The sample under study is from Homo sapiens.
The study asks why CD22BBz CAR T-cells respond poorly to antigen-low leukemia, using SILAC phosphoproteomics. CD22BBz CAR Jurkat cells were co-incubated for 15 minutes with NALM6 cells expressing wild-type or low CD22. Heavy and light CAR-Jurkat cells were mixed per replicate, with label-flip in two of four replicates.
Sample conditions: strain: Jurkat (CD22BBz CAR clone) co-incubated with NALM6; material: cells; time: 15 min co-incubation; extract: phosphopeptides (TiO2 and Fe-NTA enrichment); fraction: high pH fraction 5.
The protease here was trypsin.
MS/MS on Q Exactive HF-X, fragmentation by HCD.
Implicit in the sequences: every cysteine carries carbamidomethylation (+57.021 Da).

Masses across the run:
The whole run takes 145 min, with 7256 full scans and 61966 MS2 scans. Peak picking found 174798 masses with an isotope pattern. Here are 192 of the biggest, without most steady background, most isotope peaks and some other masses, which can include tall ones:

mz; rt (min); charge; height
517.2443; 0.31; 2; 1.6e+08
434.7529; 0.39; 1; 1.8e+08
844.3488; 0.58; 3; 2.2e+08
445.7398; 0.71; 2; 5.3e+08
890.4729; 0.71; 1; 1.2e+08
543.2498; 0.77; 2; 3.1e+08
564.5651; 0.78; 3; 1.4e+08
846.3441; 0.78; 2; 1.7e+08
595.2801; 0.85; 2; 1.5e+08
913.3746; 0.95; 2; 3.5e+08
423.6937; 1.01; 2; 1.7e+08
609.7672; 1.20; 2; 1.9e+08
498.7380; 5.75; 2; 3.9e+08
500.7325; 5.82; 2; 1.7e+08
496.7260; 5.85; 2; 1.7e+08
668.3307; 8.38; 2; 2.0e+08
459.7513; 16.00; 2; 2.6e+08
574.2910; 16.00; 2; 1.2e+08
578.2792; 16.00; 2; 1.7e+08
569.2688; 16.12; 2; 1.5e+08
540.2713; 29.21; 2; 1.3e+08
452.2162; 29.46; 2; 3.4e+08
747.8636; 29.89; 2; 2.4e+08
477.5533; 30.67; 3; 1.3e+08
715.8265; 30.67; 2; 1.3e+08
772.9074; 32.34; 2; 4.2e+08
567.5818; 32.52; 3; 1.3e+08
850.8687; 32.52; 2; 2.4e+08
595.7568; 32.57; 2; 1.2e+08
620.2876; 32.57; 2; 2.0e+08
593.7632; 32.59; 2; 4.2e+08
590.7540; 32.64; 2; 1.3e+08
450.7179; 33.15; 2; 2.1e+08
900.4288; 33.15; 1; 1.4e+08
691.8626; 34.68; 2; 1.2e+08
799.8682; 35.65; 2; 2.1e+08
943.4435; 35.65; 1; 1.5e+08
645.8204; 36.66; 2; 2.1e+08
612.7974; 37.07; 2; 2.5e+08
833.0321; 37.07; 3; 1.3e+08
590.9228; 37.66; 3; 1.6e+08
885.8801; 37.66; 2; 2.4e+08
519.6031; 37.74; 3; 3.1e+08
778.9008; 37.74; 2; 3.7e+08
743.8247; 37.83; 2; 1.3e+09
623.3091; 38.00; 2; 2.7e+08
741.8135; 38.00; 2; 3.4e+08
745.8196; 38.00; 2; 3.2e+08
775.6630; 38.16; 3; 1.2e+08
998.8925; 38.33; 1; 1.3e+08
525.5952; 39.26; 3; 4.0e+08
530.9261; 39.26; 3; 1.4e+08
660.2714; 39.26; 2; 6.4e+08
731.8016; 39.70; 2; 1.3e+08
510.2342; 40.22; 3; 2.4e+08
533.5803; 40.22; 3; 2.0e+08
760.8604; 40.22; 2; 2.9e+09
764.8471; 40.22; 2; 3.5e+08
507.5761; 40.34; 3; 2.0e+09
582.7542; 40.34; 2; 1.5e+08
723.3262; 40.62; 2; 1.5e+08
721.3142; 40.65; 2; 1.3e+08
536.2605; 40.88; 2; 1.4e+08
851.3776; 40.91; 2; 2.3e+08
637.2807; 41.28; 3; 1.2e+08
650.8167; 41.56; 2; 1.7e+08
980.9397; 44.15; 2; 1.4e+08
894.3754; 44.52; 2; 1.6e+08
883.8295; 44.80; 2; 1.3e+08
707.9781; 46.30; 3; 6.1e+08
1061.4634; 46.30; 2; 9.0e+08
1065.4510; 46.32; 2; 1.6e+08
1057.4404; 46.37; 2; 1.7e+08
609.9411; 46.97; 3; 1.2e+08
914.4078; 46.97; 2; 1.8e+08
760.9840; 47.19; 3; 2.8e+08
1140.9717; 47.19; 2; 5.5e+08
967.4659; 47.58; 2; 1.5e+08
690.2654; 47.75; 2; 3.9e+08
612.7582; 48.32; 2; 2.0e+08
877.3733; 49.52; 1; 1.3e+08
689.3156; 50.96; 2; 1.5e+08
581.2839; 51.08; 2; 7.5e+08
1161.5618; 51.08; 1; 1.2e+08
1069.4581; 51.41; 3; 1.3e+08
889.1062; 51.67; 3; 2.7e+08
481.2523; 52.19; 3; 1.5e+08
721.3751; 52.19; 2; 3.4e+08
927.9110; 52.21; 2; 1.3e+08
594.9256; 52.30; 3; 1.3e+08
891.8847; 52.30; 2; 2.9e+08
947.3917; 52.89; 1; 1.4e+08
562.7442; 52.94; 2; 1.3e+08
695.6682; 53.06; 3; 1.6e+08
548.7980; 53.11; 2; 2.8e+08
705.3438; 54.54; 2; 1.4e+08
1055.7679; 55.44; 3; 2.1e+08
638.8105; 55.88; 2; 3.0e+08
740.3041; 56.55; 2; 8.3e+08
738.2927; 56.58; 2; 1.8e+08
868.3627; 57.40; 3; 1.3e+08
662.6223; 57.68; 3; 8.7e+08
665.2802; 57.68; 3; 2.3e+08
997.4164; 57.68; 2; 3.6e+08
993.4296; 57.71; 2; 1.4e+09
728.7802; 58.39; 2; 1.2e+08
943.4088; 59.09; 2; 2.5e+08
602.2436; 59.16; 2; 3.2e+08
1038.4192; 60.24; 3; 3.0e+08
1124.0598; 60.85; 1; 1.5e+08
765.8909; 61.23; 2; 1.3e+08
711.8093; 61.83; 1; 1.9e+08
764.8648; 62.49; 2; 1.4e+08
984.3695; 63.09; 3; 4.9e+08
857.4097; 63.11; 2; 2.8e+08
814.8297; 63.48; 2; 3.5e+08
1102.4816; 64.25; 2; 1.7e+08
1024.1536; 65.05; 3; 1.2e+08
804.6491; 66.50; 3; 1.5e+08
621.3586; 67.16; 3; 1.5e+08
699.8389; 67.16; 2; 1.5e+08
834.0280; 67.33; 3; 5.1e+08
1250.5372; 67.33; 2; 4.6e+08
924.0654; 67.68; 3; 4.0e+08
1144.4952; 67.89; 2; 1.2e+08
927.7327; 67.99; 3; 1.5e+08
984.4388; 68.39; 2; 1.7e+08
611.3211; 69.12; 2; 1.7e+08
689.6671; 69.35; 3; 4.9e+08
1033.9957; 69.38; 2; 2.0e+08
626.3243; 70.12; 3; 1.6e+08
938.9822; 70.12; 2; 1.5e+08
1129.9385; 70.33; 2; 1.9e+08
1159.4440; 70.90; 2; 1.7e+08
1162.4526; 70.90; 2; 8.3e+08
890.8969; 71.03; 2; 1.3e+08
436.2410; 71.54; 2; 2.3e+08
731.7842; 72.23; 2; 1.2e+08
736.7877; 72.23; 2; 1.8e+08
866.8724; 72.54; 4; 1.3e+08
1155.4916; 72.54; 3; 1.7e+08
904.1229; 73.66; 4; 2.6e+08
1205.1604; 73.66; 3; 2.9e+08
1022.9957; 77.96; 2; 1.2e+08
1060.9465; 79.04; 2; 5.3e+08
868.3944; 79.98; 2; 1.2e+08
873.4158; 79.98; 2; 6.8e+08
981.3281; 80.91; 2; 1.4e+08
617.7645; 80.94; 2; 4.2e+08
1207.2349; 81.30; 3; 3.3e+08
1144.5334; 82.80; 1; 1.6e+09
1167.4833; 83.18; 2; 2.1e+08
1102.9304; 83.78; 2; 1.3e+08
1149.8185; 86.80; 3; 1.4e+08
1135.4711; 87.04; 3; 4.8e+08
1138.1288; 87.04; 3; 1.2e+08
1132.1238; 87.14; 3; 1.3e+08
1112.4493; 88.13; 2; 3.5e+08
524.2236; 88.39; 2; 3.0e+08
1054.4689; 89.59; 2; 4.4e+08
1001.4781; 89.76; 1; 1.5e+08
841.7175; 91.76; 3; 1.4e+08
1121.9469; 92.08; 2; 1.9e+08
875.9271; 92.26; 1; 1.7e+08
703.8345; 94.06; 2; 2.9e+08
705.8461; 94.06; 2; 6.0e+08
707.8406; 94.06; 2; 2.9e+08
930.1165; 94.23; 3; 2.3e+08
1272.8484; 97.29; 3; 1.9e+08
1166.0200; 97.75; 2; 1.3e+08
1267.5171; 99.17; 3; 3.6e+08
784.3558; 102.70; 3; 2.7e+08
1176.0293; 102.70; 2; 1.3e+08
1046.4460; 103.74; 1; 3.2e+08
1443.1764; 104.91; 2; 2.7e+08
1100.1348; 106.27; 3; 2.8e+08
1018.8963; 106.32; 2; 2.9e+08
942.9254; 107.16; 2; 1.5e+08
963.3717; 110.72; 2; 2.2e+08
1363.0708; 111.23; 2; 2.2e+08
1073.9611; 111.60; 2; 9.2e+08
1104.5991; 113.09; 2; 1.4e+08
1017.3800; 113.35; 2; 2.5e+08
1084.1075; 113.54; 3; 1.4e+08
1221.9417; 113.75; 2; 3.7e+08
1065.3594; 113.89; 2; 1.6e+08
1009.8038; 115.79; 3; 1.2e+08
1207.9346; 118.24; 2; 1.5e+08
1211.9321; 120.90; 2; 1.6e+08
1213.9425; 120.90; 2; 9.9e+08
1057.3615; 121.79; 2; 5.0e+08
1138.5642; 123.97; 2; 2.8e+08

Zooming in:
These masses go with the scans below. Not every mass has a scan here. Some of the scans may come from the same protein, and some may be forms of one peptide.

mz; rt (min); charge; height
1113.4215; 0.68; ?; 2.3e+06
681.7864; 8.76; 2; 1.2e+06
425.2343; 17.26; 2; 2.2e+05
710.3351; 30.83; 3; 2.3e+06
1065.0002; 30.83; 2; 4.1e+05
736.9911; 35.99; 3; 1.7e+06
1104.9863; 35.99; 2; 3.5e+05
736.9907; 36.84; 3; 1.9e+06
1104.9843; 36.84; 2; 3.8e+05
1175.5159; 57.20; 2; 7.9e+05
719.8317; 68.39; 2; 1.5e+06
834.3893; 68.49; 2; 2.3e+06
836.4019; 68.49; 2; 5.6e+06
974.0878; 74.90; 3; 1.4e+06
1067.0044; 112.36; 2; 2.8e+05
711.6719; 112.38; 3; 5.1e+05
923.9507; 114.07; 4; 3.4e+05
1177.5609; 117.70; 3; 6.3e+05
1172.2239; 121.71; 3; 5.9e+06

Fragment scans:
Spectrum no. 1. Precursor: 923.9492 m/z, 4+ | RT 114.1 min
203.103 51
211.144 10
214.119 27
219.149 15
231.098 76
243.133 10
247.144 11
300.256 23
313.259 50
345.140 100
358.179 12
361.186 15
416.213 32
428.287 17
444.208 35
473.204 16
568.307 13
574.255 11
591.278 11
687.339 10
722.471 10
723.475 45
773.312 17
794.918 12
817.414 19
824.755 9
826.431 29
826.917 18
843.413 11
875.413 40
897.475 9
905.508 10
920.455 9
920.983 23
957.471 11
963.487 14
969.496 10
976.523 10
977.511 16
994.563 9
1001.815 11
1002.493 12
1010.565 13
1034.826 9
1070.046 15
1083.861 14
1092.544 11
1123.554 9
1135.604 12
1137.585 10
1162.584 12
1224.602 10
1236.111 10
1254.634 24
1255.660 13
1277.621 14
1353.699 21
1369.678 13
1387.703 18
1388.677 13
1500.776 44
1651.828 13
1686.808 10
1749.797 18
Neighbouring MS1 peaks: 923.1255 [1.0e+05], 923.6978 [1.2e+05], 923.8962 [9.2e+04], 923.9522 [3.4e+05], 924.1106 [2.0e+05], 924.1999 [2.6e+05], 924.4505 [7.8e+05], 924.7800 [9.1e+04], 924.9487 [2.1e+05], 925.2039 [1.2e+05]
Interpreted peaks:
b3 345.140
b2 231.098
a2 203.103
y2 313.259
y6 723.475
y15^2 875.413
b4 444.208
a4 416.213
y15-H3PO4^2 826.431
NV internal 214.119
y15 1749.797
y3 428.287
y8 977.511
PLM[Oxidation]D internal 473.204
VF-CO internal 219.149
NVF internal 361.186
y25^3 963.487
y11 1277.621
y28^3 1083.861
y15-H3PO4 1651.828
PLM[Oxidation] internal 358.179
y26^3 1001.815
b5 591.278
VF internal 247.144
y9 1092.544
b5-NH3 574.255
y15-CH4SO^2 843.413
PL internal 211.144
y24^3 920.455
y9-H3PO4 994.563
y27^3 1034.826
Interpretation: TENVFVDEPLIHATTYIPLM[Oxidation]DNADSS[Phospho]PVVDK[Label:2H(4)]R[Label:13C(6)] (70%) / TENVFVDEPLIHATTYIPLM[Oxidation]DNADS[Phospho]SPVVDK[Label:2H(4)]R[Label:13C(6)] (20%)
Positional isomers that this scan does not fully resolve.

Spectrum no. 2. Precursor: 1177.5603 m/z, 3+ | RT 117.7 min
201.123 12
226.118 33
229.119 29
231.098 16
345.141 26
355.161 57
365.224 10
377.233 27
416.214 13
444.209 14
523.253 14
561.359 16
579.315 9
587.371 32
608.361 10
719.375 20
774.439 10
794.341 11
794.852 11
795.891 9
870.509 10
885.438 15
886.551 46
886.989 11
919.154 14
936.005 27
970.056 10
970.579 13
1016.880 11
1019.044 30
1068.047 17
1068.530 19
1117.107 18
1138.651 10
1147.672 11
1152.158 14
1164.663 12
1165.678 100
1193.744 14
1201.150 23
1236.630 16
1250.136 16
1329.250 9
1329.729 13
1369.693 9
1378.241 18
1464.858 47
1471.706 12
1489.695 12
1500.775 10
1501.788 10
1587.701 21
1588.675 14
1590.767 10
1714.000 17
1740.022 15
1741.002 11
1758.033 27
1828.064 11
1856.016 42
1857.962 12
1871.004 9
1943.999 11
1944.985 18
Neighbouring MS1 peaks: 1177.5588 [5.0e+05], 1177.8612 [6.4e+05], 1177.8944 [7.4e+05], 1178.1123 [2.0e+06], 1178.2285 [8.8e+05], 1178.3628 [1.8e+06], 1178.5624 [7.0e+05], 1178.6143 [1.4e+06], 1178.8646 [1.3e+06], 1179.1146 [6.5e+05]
Interpreted peaks:
b3 345.141
y14 1587.701
y23-H3PO4^2 1250.136
b2 231.098
y5 561.359
b4 444.209
a4 416.214
y14-H3PO4 1489.695
b17 1943.999
y14^2 794.341
Interpretation: TENVFVDEPLIHATTYIPLM[Oxidation]DNADSS[Phospho]PVVDK[Label:2H(4)] (40%) / TENVFVDEPLIHATTYIPLM[Oxidation]DNADS[Phospho]SPVVDK[Label:2H(4)] (20%)
Positional isomers that this scan does not fully resolve.

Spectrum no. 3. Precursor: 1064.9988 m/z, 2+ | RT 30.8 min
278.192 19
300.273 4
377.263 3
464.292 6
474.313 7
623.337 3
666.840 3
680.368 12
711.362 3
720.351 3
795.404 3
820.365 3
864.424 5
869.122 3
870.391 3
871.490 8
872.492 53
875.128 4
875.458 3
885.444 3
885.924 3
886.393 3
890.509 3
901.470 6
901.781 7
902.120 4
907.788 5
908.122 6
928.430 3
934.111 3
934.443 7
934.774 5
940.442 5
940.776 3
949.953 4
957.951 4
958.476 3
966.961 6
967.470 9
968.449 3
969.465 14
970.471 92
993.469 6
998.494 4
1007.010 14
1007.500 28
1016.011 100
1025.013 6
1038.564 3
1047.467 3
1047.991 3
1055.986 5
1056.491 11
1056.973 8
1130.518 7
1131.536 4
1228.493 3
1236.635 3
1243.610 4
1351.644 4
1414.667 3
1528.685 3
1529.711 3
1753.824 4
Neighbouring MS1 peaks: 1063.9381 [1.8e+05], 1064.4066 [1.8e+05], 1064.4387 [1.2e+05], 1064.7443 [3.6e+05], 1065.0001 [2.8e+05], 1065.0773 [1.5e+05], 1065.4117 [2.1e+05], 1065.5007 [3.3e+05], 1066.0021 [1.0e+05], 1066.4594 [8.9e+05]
Interpreted peaks:
precursor-H3PO4^2 1016.011
y2 278.192
y6 680.368
precursor-NH3^2 1056.491
y10-H3PO4 1130.518
y4 464.292
y9-H3PO4 993.469
precursor-H2O^2 1055.986
y8-H3PO4 864.424
b12-H3PO4 1351.644
y17-H3PO4^2 949.953
b16-H3PO4 1753.824
y11-H3PO4 1243.610
y10 1228.493
y7 795.404
b9 1038.564
y13-H3PO4 1414.667
b11-H3PO4 1236.635
y3 377.263
Interpretation: K[Label:2H(4)]EIQNGNLHES[Phospho]DSESVPR[Label:13C(6)] (99%)

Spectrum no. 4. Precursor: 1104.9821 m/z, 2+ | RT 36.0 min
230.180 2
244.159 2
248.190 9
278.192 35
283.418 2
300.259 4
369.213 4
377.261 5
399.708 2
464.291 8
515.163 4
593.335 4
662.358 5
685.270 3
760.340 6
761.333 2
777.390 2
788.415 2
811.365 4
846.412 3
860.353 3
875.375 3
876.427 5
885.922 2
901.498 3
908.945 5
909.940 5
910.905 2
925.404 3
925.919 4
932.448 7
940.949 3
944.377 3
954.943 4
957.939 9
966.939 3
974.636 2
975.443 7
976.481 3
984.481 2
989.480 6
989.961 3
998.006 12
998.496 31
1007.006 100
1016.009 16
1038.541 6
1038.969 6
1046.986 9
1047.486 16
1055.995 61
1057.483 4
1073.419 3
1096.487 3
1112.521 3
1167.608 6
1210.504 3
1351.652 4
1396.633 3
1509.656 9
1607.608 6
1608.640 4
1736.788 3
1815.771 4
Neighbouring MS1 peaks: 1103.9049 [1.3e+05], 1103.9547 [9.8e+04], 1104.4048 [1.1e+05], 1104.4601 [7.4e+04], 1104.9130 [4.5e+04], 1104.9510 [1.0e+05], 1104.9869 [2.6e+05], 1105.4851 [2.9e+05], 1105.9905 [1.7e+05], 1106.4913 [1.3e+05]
Against scan 3, this peptide measures about 79.97 Da heavier. Shared peaks include that scan's y2, y3 and y4. Moved by the same mass: that scan's y6 to 760.340.
Interpreted peaks:
precursor-H3PO4^2 1055.995
y2 278.192
y4 464.291
y6 760.340
b10 1167.608
y6-H3PO4 662.358
y3 377.261
y5 593.335
b12-H3PO4 1351.652
b8 901.498
y9-H3PO4 1073.419
y16-H3PO4^2 925.404
y8-H3PO4 944.377
y7-H3PO4 777.390
b7 788.415
b2-H2O 244.159
Interpretation: K[Label:2H(4)]EIQNGNLHES[Phospho]DS[Phospho]ESVPR[Label:13C(6)] (99%)

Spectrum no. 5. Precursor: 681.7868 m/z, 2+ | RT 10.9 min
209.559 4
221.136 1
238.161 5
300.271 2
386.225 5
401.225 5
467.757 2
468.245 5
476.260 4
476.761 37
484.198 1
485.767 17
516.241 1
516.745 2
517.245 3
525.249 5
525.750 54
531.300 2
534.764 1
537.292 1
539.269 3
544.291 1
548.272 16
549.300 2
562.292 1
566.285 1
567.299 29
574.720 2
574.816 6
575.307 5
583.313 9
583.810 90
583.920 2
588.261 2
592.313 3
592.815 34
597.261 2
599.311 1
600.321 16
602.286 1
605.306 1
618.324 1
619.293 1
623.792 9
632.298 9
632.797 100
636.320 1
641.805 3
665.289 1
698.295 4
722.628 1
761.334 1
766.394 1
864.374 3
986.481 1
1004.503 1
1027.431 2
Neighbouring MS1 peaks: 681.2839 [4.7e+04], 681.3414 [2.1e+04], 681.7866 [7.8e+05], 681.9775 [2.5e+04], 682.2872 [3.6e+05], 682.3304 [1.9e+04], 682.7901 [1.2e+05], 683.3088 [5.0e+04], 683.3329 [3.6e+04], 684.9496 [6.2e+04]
Interpreted peaks:
precursor-H3PO4^2 632.797
y9-H3PO4^2 525.750
y5-H3PO4 567.299
b6-H3PO4 600.321
y3 401.225
y2 238.161
b6 698.295
b8-H3PO4 864.374
b9-H3PO4 1027.431
b5 531.300
GPR[Label:13C(6)]S[Phospho] internal 484.198
y2-NH3 221.136
Interpretation: VDGPR[Label:13C(6)]S[Phospho]PS[Phospho]YGR[Label:13C(6)] (99%)

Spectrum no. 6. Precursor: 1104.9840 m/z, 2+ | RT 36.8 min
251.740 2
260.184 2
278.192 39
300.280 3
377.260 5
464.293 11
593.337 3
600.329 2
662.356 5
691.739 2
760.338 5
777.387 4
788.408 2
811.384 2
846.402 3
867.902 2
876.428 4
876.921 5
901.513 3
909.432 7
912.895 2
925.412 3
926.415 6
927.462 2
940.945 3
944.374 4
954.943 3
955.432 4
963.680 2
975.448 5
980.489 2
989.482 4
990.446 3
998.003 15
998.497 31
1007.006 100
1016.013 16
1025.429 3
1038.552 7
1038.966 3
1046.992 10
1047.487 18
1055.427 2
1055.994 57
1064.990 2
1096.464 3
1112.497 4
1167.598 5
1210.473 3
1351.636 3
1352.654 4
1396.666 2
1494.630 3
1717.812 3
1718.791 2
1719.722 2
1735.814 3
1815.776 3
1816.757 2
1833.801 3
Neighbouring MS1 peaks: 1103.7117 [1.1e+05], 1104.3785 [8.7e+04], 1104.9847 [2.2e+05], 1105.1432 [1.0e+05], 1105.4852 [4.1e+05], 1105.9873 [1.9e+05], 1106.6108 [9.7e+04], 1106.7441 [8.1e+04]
The same precursor as scan 4. The peaks in common include scan 4's b7, b8, b10, y2, y3, y4, y5 and y6.
Interpreted peaks:
precursor-H3PO4^2 1055.994
y2 278.192
y4 464.293
b9 1038.552
y6 760.338
y6-H3PO4 662.356
y3 377.260
b10 1167.598
y7-H3PO4 777.387
y8-H3PO4 944.374
b12-H3PO4 1351.636
b8 901.513
y5 593.337
y10-H3PO4 1210.473
y16-H3PO4^2 925.412
precursor-NH3^2 1096.464
b16-H3PO4 1833.801
y13-H3PO4 1494.630
b7 788.408
b5-NH3 600.329
Interpretation: K[Label:2H(4)]EIQNGNLHES[Phospho]DS[Phospho]ESVPR[Label:13C(6)] (99%)

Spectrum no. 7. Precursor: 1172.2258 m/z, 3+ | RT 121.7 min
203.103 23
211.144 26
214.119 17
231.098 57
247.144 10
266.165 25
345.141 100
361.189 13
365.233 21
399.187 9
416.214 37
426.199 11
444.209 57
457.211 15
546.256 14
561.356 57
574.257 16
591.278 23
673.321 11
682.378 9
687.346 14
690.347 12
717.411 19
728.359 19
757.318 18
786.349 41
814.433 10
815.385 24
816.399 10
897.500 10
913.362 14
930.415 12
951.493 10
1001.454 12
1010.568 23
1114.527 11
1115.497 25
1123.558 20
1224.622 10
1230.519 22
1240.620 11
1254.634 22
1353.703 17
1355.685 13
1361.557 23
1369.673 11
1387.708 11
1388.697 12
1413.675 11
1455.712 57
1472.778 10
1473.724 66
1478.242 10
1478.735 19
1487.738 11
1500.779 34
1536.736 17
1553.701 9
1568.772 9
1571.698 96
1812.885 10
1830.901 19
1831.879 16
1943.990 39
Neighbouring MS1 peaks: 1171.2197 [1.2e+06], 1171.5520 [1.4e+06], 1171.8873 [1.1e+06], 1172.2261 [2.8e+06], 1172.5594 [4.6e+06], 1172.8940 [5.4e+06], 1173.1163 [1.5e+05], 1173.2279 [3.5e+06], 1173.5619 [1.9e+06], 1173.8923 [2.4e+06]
Interpreted peaks:
b3 345.141
y14 1571.698
y14-H3PO4 1473.724
b2 231.098
b4 444.209
y5 561.356
y14^2 786.349
b17 1943.990
a4 416.214
PL internal 211.144
y2 266.165
y10 1115.497
y7 815.385
b5 591.278
y12 1361.557
a2 203.103
y11 1230.519
y3 365.233
y7-H3PO4 717.411
y6 728.359
b16 1830.901
NV internal 214.119
b5-NH3 574.257
PLMD internal 457.211
NVF internal 361.189
b6 690.347
y8 930.415
y9 1001.454
b6-NH3 673.321
b4-H2O 426.199
b11-NH3 1240.620
b16-H2O 1812.885
VF internal 247.144
y14-H2O 1553.701
y7-H2O^2 399.187
Interpretation: TENVFVDEPLIHATTYIPLMDNADSS[Phospho]PVVDK[Label:2H(4)] (95%)

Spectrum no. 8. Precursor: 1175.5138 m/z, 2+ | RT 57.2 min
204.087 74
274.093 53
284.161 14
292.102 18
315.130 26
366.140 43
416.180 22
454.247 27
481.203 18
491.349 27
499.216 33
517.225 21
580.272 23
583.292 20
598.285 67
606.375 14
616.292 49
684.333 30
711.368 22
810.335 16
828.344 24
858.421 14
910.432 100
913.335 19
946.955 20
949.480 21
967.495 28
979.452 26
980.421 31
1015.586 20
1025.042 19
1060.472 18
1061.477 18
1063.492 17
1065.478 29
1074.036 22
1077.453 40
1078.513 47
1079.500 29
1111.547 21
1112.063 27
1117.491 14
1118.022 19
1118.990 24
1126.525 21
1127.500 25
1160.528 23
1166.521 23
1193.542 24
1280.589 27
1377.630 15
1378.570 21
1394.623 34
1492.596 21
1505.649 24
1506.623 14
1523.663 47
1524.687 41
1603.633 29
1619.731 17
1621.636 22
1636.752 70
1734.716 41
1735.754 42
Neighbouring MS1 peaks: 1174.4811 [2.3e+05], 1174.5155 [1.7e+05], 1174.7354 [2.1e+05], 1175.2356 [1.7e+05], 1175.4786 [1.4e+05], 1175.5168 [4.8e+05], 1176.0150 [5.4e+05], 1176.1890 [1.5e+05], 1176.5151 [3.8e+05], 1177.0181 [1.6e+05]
Interpreted peaks:
y8 910.432
y15-H3PO4 1636.752
b7-H2O 598.285
b7 616.292
y10-H3PO4 1078.513
y14-H3PO4 1523.663
y15 1734.716
y13-H3PO4 1394.623
b6-H2O 499.216
y6 684.333
y14-H2O 1603.633
y4 454.247
y12-H3PO4 1280.589
b4 315.130
y9-H3PO4 979.452
y11-H3PO4 1193.542
precursor-H2O^2 1166.521
b8-H2O 711.368
b5 416.180
y14 1621.636
y13 1492.596
y12 1378.570
b6 517.225
precursor-H3PO4^2 1126.525
y5 583.292
b9 858.421
Interpretation: AAGDTTVIENSDVS[Phospho]PETESSEK[Label:2H(4)] (99%)

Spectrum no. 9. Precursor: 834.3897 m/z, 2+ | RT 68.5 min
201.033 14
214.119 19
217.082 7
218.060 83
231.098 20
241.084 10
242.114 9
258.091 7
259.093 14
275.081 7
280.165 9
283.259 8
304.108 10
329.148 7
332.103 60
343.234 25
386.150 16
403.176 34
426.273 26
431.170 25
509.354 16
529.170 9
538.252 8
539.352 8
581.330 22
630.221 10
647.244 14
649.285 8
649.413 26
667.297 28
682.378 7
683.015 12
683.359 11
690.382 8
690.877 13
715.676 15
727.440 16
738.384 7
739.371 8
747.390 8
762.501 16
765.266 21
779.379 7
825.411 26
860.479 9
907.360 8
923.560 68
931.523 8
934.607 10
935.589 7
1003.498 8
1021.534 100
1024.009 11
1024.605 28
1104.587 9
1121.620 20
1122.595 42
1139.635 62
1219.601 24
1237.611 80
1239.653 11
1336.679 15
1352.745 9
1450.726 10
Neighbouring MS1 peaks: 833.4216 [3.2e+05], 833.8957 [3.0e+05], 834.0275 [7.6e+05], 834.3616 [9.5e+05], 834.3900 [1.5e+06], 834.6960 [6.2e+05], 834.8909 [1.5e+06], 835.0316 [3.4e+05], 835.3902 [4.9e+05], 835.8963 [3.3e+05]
Interpreted peaks:
y9 1021.534
b2 218.060
y11 1237.611
y9-H3PO4 923.560
y11-H3PO4 1139.635
b3 332.103
a4 403.176
y10-H3PO4 1024.605
y7 825.411
y4-H3PO4 426.273
b4 431.170
y3 343.234
y11-H2O 1219.601
NV internal 214.119
y7-H3PO4 727.440
y12 1336.679
b6 647.244
y13 1450.726
a3 304.108
b6-NH3 630.221
y13-H3PO4 1352.745
b5-NH3 529.170
y5-H3PO4 539.352
y6 738.384
NVD internal 329.148
DT internal 217.082
CN internal 275.081
Interpretation: GCNVDTPVSTLT[Phospho]PVK (98%)

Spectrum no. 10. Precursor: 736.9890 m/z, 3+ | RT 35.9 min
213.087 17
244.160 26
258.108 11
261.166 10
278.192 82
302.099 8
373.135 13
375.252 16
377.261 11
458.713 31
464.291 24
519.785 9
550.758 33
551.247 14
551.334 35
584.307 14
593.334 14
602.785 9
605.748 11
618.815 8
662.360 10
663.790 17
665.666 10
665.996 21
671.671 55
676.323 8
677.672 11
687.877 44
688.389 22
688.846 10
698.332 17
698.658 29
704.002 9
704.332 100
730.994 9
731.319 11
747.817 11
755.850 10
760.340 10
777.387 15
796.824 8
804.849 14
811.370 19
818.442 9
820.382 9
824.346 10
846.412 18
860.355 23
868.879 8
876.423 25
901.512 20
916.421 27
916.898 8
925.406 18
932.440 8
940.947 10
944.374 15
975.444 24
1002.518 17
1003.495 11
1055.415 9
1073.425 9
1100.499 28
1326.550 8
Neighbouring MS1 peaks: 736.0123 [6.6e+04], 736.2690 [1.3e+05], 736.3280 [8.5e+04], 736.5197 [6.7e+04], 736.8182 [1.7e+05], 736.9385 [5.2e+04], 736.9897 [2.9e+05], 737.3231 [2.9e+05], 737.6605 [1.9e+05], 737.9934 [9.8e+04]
The same neutral mass as scan 4, at another charge and at about the same time. Shared peaks include that scan's b8, y2, y3, y4, y5 and y6.
Interpreted peaks:
precursor-H3PO4^3 704.332
y2 278.192
b2-H2O 244.160
y4 464.291
b8 901.512
y16-H3PO4^2 925.406
b3 375.252
y7-H3PO4 777.387
y8-H3PO4 944.374
y5 593.334
b10^2 584.307
y14-H3PO4^2 804.849
y3 377.261
y13-H3PO4^2 747.817
precursor-NH3^3 731.319
y10-H3PO4^2 605.748
y6 760.340
y2-NH3 261.166
y6-H3PO4 662.360
b14-H3PO4^2 824.346
b9^2 519.785
y9-H3PO4 1073.425
precursor-H2O^3 730.994
b11-H3PO4^2 618.815
b12-H3PO4^2 676.323
y15-H3PO4^2 868.879
Interpretation: K[Label:2H(4)]EIQNGNLHES[Phospho]DS[Phospho]ESVPR[Label:13C(6)] (99%)

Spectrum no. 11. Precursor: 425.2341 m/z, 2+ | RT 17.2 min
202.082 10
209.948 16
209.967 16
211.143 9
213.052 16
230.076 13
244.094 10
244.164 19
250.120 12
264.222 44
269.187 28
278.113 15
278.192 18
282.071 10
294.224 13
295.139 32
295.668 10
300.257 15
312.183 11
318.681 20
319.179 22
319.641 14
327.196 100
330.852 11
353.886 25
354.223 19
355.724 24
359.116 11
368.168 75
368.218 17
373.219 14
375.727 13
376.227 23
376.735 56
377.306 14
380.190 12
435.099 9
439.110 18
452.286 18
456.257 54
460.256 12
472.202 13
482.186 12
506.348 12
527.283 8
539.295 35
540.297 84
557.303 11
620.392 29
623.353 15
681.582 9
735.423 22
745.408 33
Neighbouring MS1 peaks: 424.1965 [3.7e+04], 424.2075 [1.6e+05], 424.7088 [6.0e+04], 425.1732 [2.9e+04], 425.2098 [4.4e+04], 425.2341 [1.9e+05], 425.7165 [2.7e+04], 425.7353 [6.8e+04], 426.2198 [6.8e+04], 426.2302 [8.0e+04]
Interpreted peaks:
y2 264.222
y5 620.392
y6 735.423
y6^2 368.218
b2-NH3 213.052
y3 377.306
b2 230.076
y4 506.348
a2 202.082
Interpretation: NDNELLK[Label:2H(4)] (99%)

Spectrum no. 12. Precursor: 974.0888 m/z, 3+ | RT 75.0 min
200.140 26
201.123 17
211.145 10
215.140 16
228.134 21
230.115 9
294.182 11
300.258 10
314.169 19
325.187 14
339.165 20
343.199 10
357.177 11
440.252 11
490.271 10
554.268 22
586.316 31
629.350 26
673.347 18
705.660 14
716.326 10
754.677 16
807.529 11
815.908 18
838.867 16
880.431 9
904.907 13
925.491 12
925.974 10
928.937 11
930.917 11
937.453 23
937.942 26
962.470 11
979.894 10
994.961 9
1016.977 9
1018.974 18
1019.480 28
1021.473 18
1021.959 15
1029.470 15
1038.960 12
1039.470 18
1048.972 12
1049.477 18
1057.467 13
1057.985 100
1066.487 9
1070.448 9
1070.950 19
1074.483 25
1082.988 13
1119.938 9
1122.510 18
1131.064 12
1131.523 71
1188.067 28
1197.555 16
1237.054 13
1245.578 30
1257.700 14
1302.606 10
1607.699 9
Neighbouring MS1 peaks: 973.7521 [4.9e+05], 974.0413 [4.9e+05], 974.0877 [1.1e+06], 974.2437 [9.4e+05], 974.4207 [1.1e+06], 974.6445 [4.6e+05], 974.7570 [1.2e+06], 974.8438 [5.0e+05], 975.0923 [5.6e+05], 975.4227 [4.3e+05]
Interpreted peaks:
y5 586.316
y6 673.347
y17-H3PO4^2 838.867
b2 215.140
b3-H2O 325.187
b8 962.470
y19^2 979.894
b3 343.199
y16 1607.699
Interpretation: LTQINFNMPSS[Phospho]PDSSSDSSTASPGNHR[Label:13C(6)] (80%)

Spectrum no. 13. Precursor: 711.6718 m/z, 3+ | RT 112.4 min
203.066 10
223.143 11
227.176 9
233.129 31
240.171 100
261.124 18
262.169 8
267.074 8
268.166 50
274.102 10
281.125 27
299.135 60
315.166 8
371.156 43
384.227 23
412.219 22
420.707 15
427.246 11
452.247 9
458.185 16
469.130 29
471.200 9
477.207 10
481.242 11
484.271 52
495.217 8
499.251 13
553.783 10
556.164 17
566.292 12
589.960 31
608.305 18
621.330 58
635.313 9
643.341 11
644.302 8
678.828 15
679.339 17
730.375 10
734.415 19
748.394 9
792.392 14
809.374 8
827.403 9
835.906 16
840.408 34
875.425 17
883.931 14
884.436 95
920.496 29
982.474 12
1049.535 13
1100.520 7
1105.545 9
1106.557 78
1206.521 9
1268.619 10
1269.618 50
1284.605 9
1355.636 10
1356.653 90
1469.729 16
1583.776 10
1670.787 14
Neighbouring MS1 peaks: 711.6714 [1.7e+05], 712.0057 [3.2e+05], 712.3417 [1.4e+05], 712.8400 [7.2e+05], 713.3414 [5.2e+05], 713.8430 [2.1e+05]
Interpreted peaks:
y15^2 884.436
y11 1356.653
y9 1106.557
PSN internal 299.135
y5 621.330
y4 484.271
y10 1269.618
b3-H3PO4 268.166
y15^3 589.960
y7 920.496
PSN-H2O internal 281.125
PSNL internal 412.219
y6 734.415
y15-H2O^2 875.425
y14^2 835.906
y12 1469.729
y11^2 678.828
y13^2 792.392
y8 1049.535
PSNLS internal 499.251
b6-H3PO4 566.292
y3 427.246
y13 1583.776
y9^2 553.783
y14-NH3^2 827.403
b5-H3PO4 452.247
HGFE internal 471.200
y10^2 635.313
SNL internal 315.166
b2 267.074
y2-H2O 262.169
Interpretation: VS[Phospho]VPSNLSYGEWLHGFEK[Label:2H(4)] (99%)

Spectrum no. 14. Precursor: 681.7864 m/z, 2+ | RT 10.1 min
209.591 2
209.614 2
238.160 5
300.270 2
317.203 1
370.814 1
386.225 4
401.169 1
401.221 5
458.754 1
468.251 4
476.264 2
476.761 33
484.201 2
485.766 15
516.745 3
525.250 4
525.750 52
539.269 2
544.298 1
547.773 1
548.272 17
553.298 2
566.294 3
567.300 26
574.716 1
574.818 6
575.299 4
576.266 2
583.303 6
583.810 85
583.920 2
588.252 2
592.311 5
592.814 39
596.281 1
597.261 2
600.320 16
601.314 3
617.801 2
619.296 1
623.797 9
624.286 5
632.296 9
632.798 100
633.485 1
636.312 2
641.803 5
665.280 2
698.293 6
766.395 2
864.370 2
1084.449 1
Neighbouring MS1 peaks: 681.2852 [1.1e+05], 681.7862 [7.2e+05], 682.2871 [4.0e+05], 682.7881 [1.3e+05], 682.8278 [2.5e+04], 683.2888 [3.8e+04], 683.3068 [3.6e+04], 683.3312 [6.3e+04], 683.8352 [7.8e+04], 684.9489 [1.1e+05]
Same precursor as scan 5. The peaks in common include that scan's b6, y2 and y3.
Interpreted peaks:
precursor-H3PO4^2 632.798
y9-H3PO4^2 525.750
y5-H3PO4 567.300
b6-H3PO4 600.320
b6 698.293
y3 401.221
y2 238.160
b8-H3PO4 864.370
y5 665.280
GPR[Label:13C(6)]S[Phospho] internal 484.201
GPR[Label:13C(6)] internal 317.203
b10-H3PO4 1084.449
Interpretation: VDGPR[Label:13C(6)]S[Phospho]PS[Phospho]YGR[Label:13C(6)] (99%)

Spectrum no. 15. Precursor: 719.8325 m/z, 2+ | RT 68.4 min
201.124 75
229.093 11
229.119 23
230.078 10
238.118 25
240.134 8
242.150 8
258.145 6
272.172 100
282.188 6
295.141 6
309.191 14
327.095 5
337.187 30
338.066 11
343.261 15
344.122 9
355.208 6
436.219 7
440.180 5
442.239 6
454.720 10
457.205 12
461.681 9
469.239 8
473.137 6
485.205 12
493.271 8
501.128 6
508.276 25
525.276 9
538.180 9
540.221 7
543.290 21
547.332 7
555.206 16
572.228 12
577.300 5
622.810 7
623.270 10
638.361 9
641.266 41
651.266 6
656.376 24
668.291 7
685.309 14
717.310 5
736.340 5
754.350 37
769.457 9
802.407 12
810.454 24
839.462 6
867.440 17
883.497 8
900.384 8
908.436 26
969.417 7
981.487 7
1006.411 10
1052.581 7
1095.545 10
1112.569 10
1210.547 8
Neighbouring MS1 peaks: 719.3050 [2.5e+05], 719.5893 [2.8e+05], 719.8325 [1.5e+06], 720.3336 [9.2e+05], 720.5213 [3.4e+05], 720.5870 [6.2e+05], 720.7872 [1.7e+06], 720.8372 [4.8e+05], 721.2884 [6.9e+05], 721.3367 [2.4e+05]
Interpreted peaks:
y2 272.172
a2 201.124
y5 641.266
y6 754.350
y6-H3PO4 656.376
b2 229.119
y5-H3PO4 543.290
y7 867.440
b5-NH3 555.206
b6 685.309
IDNN internal 457.205
b5 572.228
NN internal 229.093
y10-H3PO4 1112.569
DN internal 230.078
DNN internal 344.122
y7-H3PO4 769.457
y10 1210.547
y8-H3PO4 883.497
y8 981.487
y4 540.221
b6-NH3 668.291
y3-H3PO4 355.208
y4-H3PO4 442.239
y6-H2O 736.340
b4-H2O 440.180
Interpretation: DIDNNLITST[Phospho]PR (95%)

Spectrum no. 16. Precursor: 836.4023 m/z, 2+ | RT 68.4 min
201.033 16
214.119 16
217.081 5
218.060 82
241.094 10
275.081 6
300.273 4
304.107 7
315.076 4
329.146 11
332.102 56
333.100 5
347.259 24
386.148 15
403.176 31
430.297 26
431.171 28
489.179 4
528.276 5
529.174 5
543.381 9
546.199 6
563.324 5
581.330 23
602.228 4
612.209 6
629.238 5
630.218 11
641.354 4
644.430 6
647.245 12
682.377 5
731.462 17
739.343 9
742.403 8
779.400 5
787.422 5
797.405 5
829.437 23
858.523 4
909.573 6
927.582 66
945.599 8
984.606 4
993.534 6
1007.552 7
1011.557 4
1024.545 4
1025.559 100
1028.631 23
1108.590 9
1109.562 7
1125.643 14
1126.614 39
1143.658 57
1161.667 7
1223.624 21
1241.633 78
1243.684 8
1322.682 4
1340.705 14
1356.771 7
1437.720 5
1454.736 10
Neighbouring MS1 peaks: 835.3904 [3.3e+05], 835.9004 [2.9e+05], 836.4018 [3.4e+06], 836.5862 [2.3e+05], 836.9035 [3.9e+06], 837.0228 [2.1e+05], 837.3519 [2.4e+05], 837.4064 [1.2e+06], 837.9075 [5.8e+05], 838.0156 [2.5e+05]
Compared with scan 9, the neutral mass is about 4.03 Da heavier. Recurring here: that scan's b2, b3, b4 and b6. Moved by the same mass: that scan's y3 to 347.259, y6 to 742.403, y7 to 829.437, y9 to 1025.559, y11 to 1241.633.
Interpreted peaks:
y9 1025.559
b2 218.060
y11 1241.633
y9-H3PO4 927.582
y11-H3PO4 1143.658
b3 332.102
y10 1126.614
a4 403.176
b4 431.171
y4-H3PO4 430.297
y3 347.259
y10-H3PO4 1028.631
y7 829.437
y11-H2O 1223.624
y7-H3PO4 731.462
NV internal 214.119
y12 1340.705
b6 647.245
NVD internal 329.146
b6-NH3 630.218
y13 1454.736
y10-H2O 1108.590
y5-H3PO4 543.381
y6 742.403
y13-H3PO4 1356.771
y9-H2O 1007.552
a3 304.107
CN internal 275.081
y6-H3PO4 644.430
b5 546.199
b6-H2O 629.238
b5-NH3 529.174
precursor-H3PO4^2 787.422
y4 528.276
DT internal 217.081
y13-NH3 1437.720
CNVD internal 489.179
b3-NH3 315.076
y12-H2O 1322.682
y5 641.354
Interpretation: GCNVDTPVSTLT[Phospho]PVK[Label:2H(4)] (99%)

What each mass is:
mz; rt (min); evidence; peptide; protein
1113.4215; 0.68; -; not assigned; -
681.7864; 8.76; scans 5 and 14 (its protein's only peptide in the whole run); VDGPR[Label:13C(6)]S[Phospho]PS[Phospho]YGR[Label:13C(6)]; SRSF1 (rests on one peptide)
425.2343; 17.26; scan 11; NDNELLK[Label:2H(4)]; CTDSPL2
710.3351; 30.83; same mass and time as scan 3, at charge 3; K[Label:2H(4)]EIQNGNLHES[Phospho]DSESVPR[Label:13C(6)]; KTN1
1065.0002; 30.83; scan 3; K[Label:2H(4)]EIQNGNLHES[Phospho]DSESVPR[Label:13C(6)]; KTN1
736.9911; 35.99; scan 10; K[Label:2H(4)]EIQNGNLHES[Phospho]DS[Phospho]ESVPR[Label:13C(6)]; KTN1
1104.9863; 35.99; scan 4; K[Label:2H(4)]EIQNGNLHES[Phospho]DS[Phospho]ESVPR[Label:13C(6)]; KTN1
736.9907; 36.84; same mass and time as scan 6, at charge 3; K[Label:2H(4)]EIQNGNLHES[Phospho]DS[Phospho]ESVPR[Label:13C(6)]; KTN1
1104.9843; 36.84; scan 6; K[Label:2H(4)]EIQNGNLHES[Phospho]DS[Phospho]ESVPR[Label:13C(6)]; KTN1
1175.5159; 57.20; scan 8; AAGDTTVIENSDVS[Phospho]PETESSEK[Label:2H(4)]; KTN1
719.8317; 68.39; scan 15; DIDNNLITST[Phospho]PR; CTDSPL2
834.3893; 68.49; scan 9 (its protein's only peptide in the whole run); GCNVDTPVSTLT[Phospho]PVK; LRR1 (rests on one peptide)
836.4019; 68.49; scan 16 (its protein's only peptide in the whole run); GCNVDTPVSTLT[Phospho]PVK[Label:2H(4)]; LRR1 (rests on one peptide)
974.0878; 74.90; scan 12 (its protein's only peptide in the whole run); LTQINFNMPSS[Phospho]PDSSSDSSTASPGNHR[Label:13C(6)] (uncertain); USP9Y, if the peptide is right (rests on one peptide)
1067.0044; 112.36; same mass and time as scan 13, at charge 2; VS[Phospho]VPSNLSYGEWLHGFEK[Label:2H(4)]; KTN1
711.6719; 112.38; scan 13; VS[Phospho]VPSNLSYGEWLHGFEK[Label:2H(4)]; KTN1
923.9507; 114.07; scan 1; TENVFVDEPLIHATTYIPLM[Oxidation]DNADSS[Phospho]PVVDK[Label:2H(4)]R[Label:13C(6)] (site uncertain); KTN1
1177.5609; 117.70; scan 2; TENVFVDEPLIHATTYIPLM[Oxidation]DNADSS[Phospho]PVVDK[Label:2H(4)] (only a guess); KTN1, if the peptide is right
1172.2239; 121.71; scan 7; TENVFVDEPLIHATTYIPLMDNADSS[Phospho]PVVDK[Label:2H(4)]; KTN1

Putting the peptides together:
- Scans 1, 3, 4, 6, 7, 8, 10 and 13: 5 peptides of Kinectin (KTN1, Q86UP2). These scans cover residues 65-82, 218-249, 1083-1100 and 1300-1321 of its 1357 residues. Scan 2 may belong here too.
- Scans 11 and 15: 2 peptides of CTD small phosphatase-like protein 2 (CTDSPL2, Q05D32). These scans cover residues 77-88 and 428-434 of its 466 residues.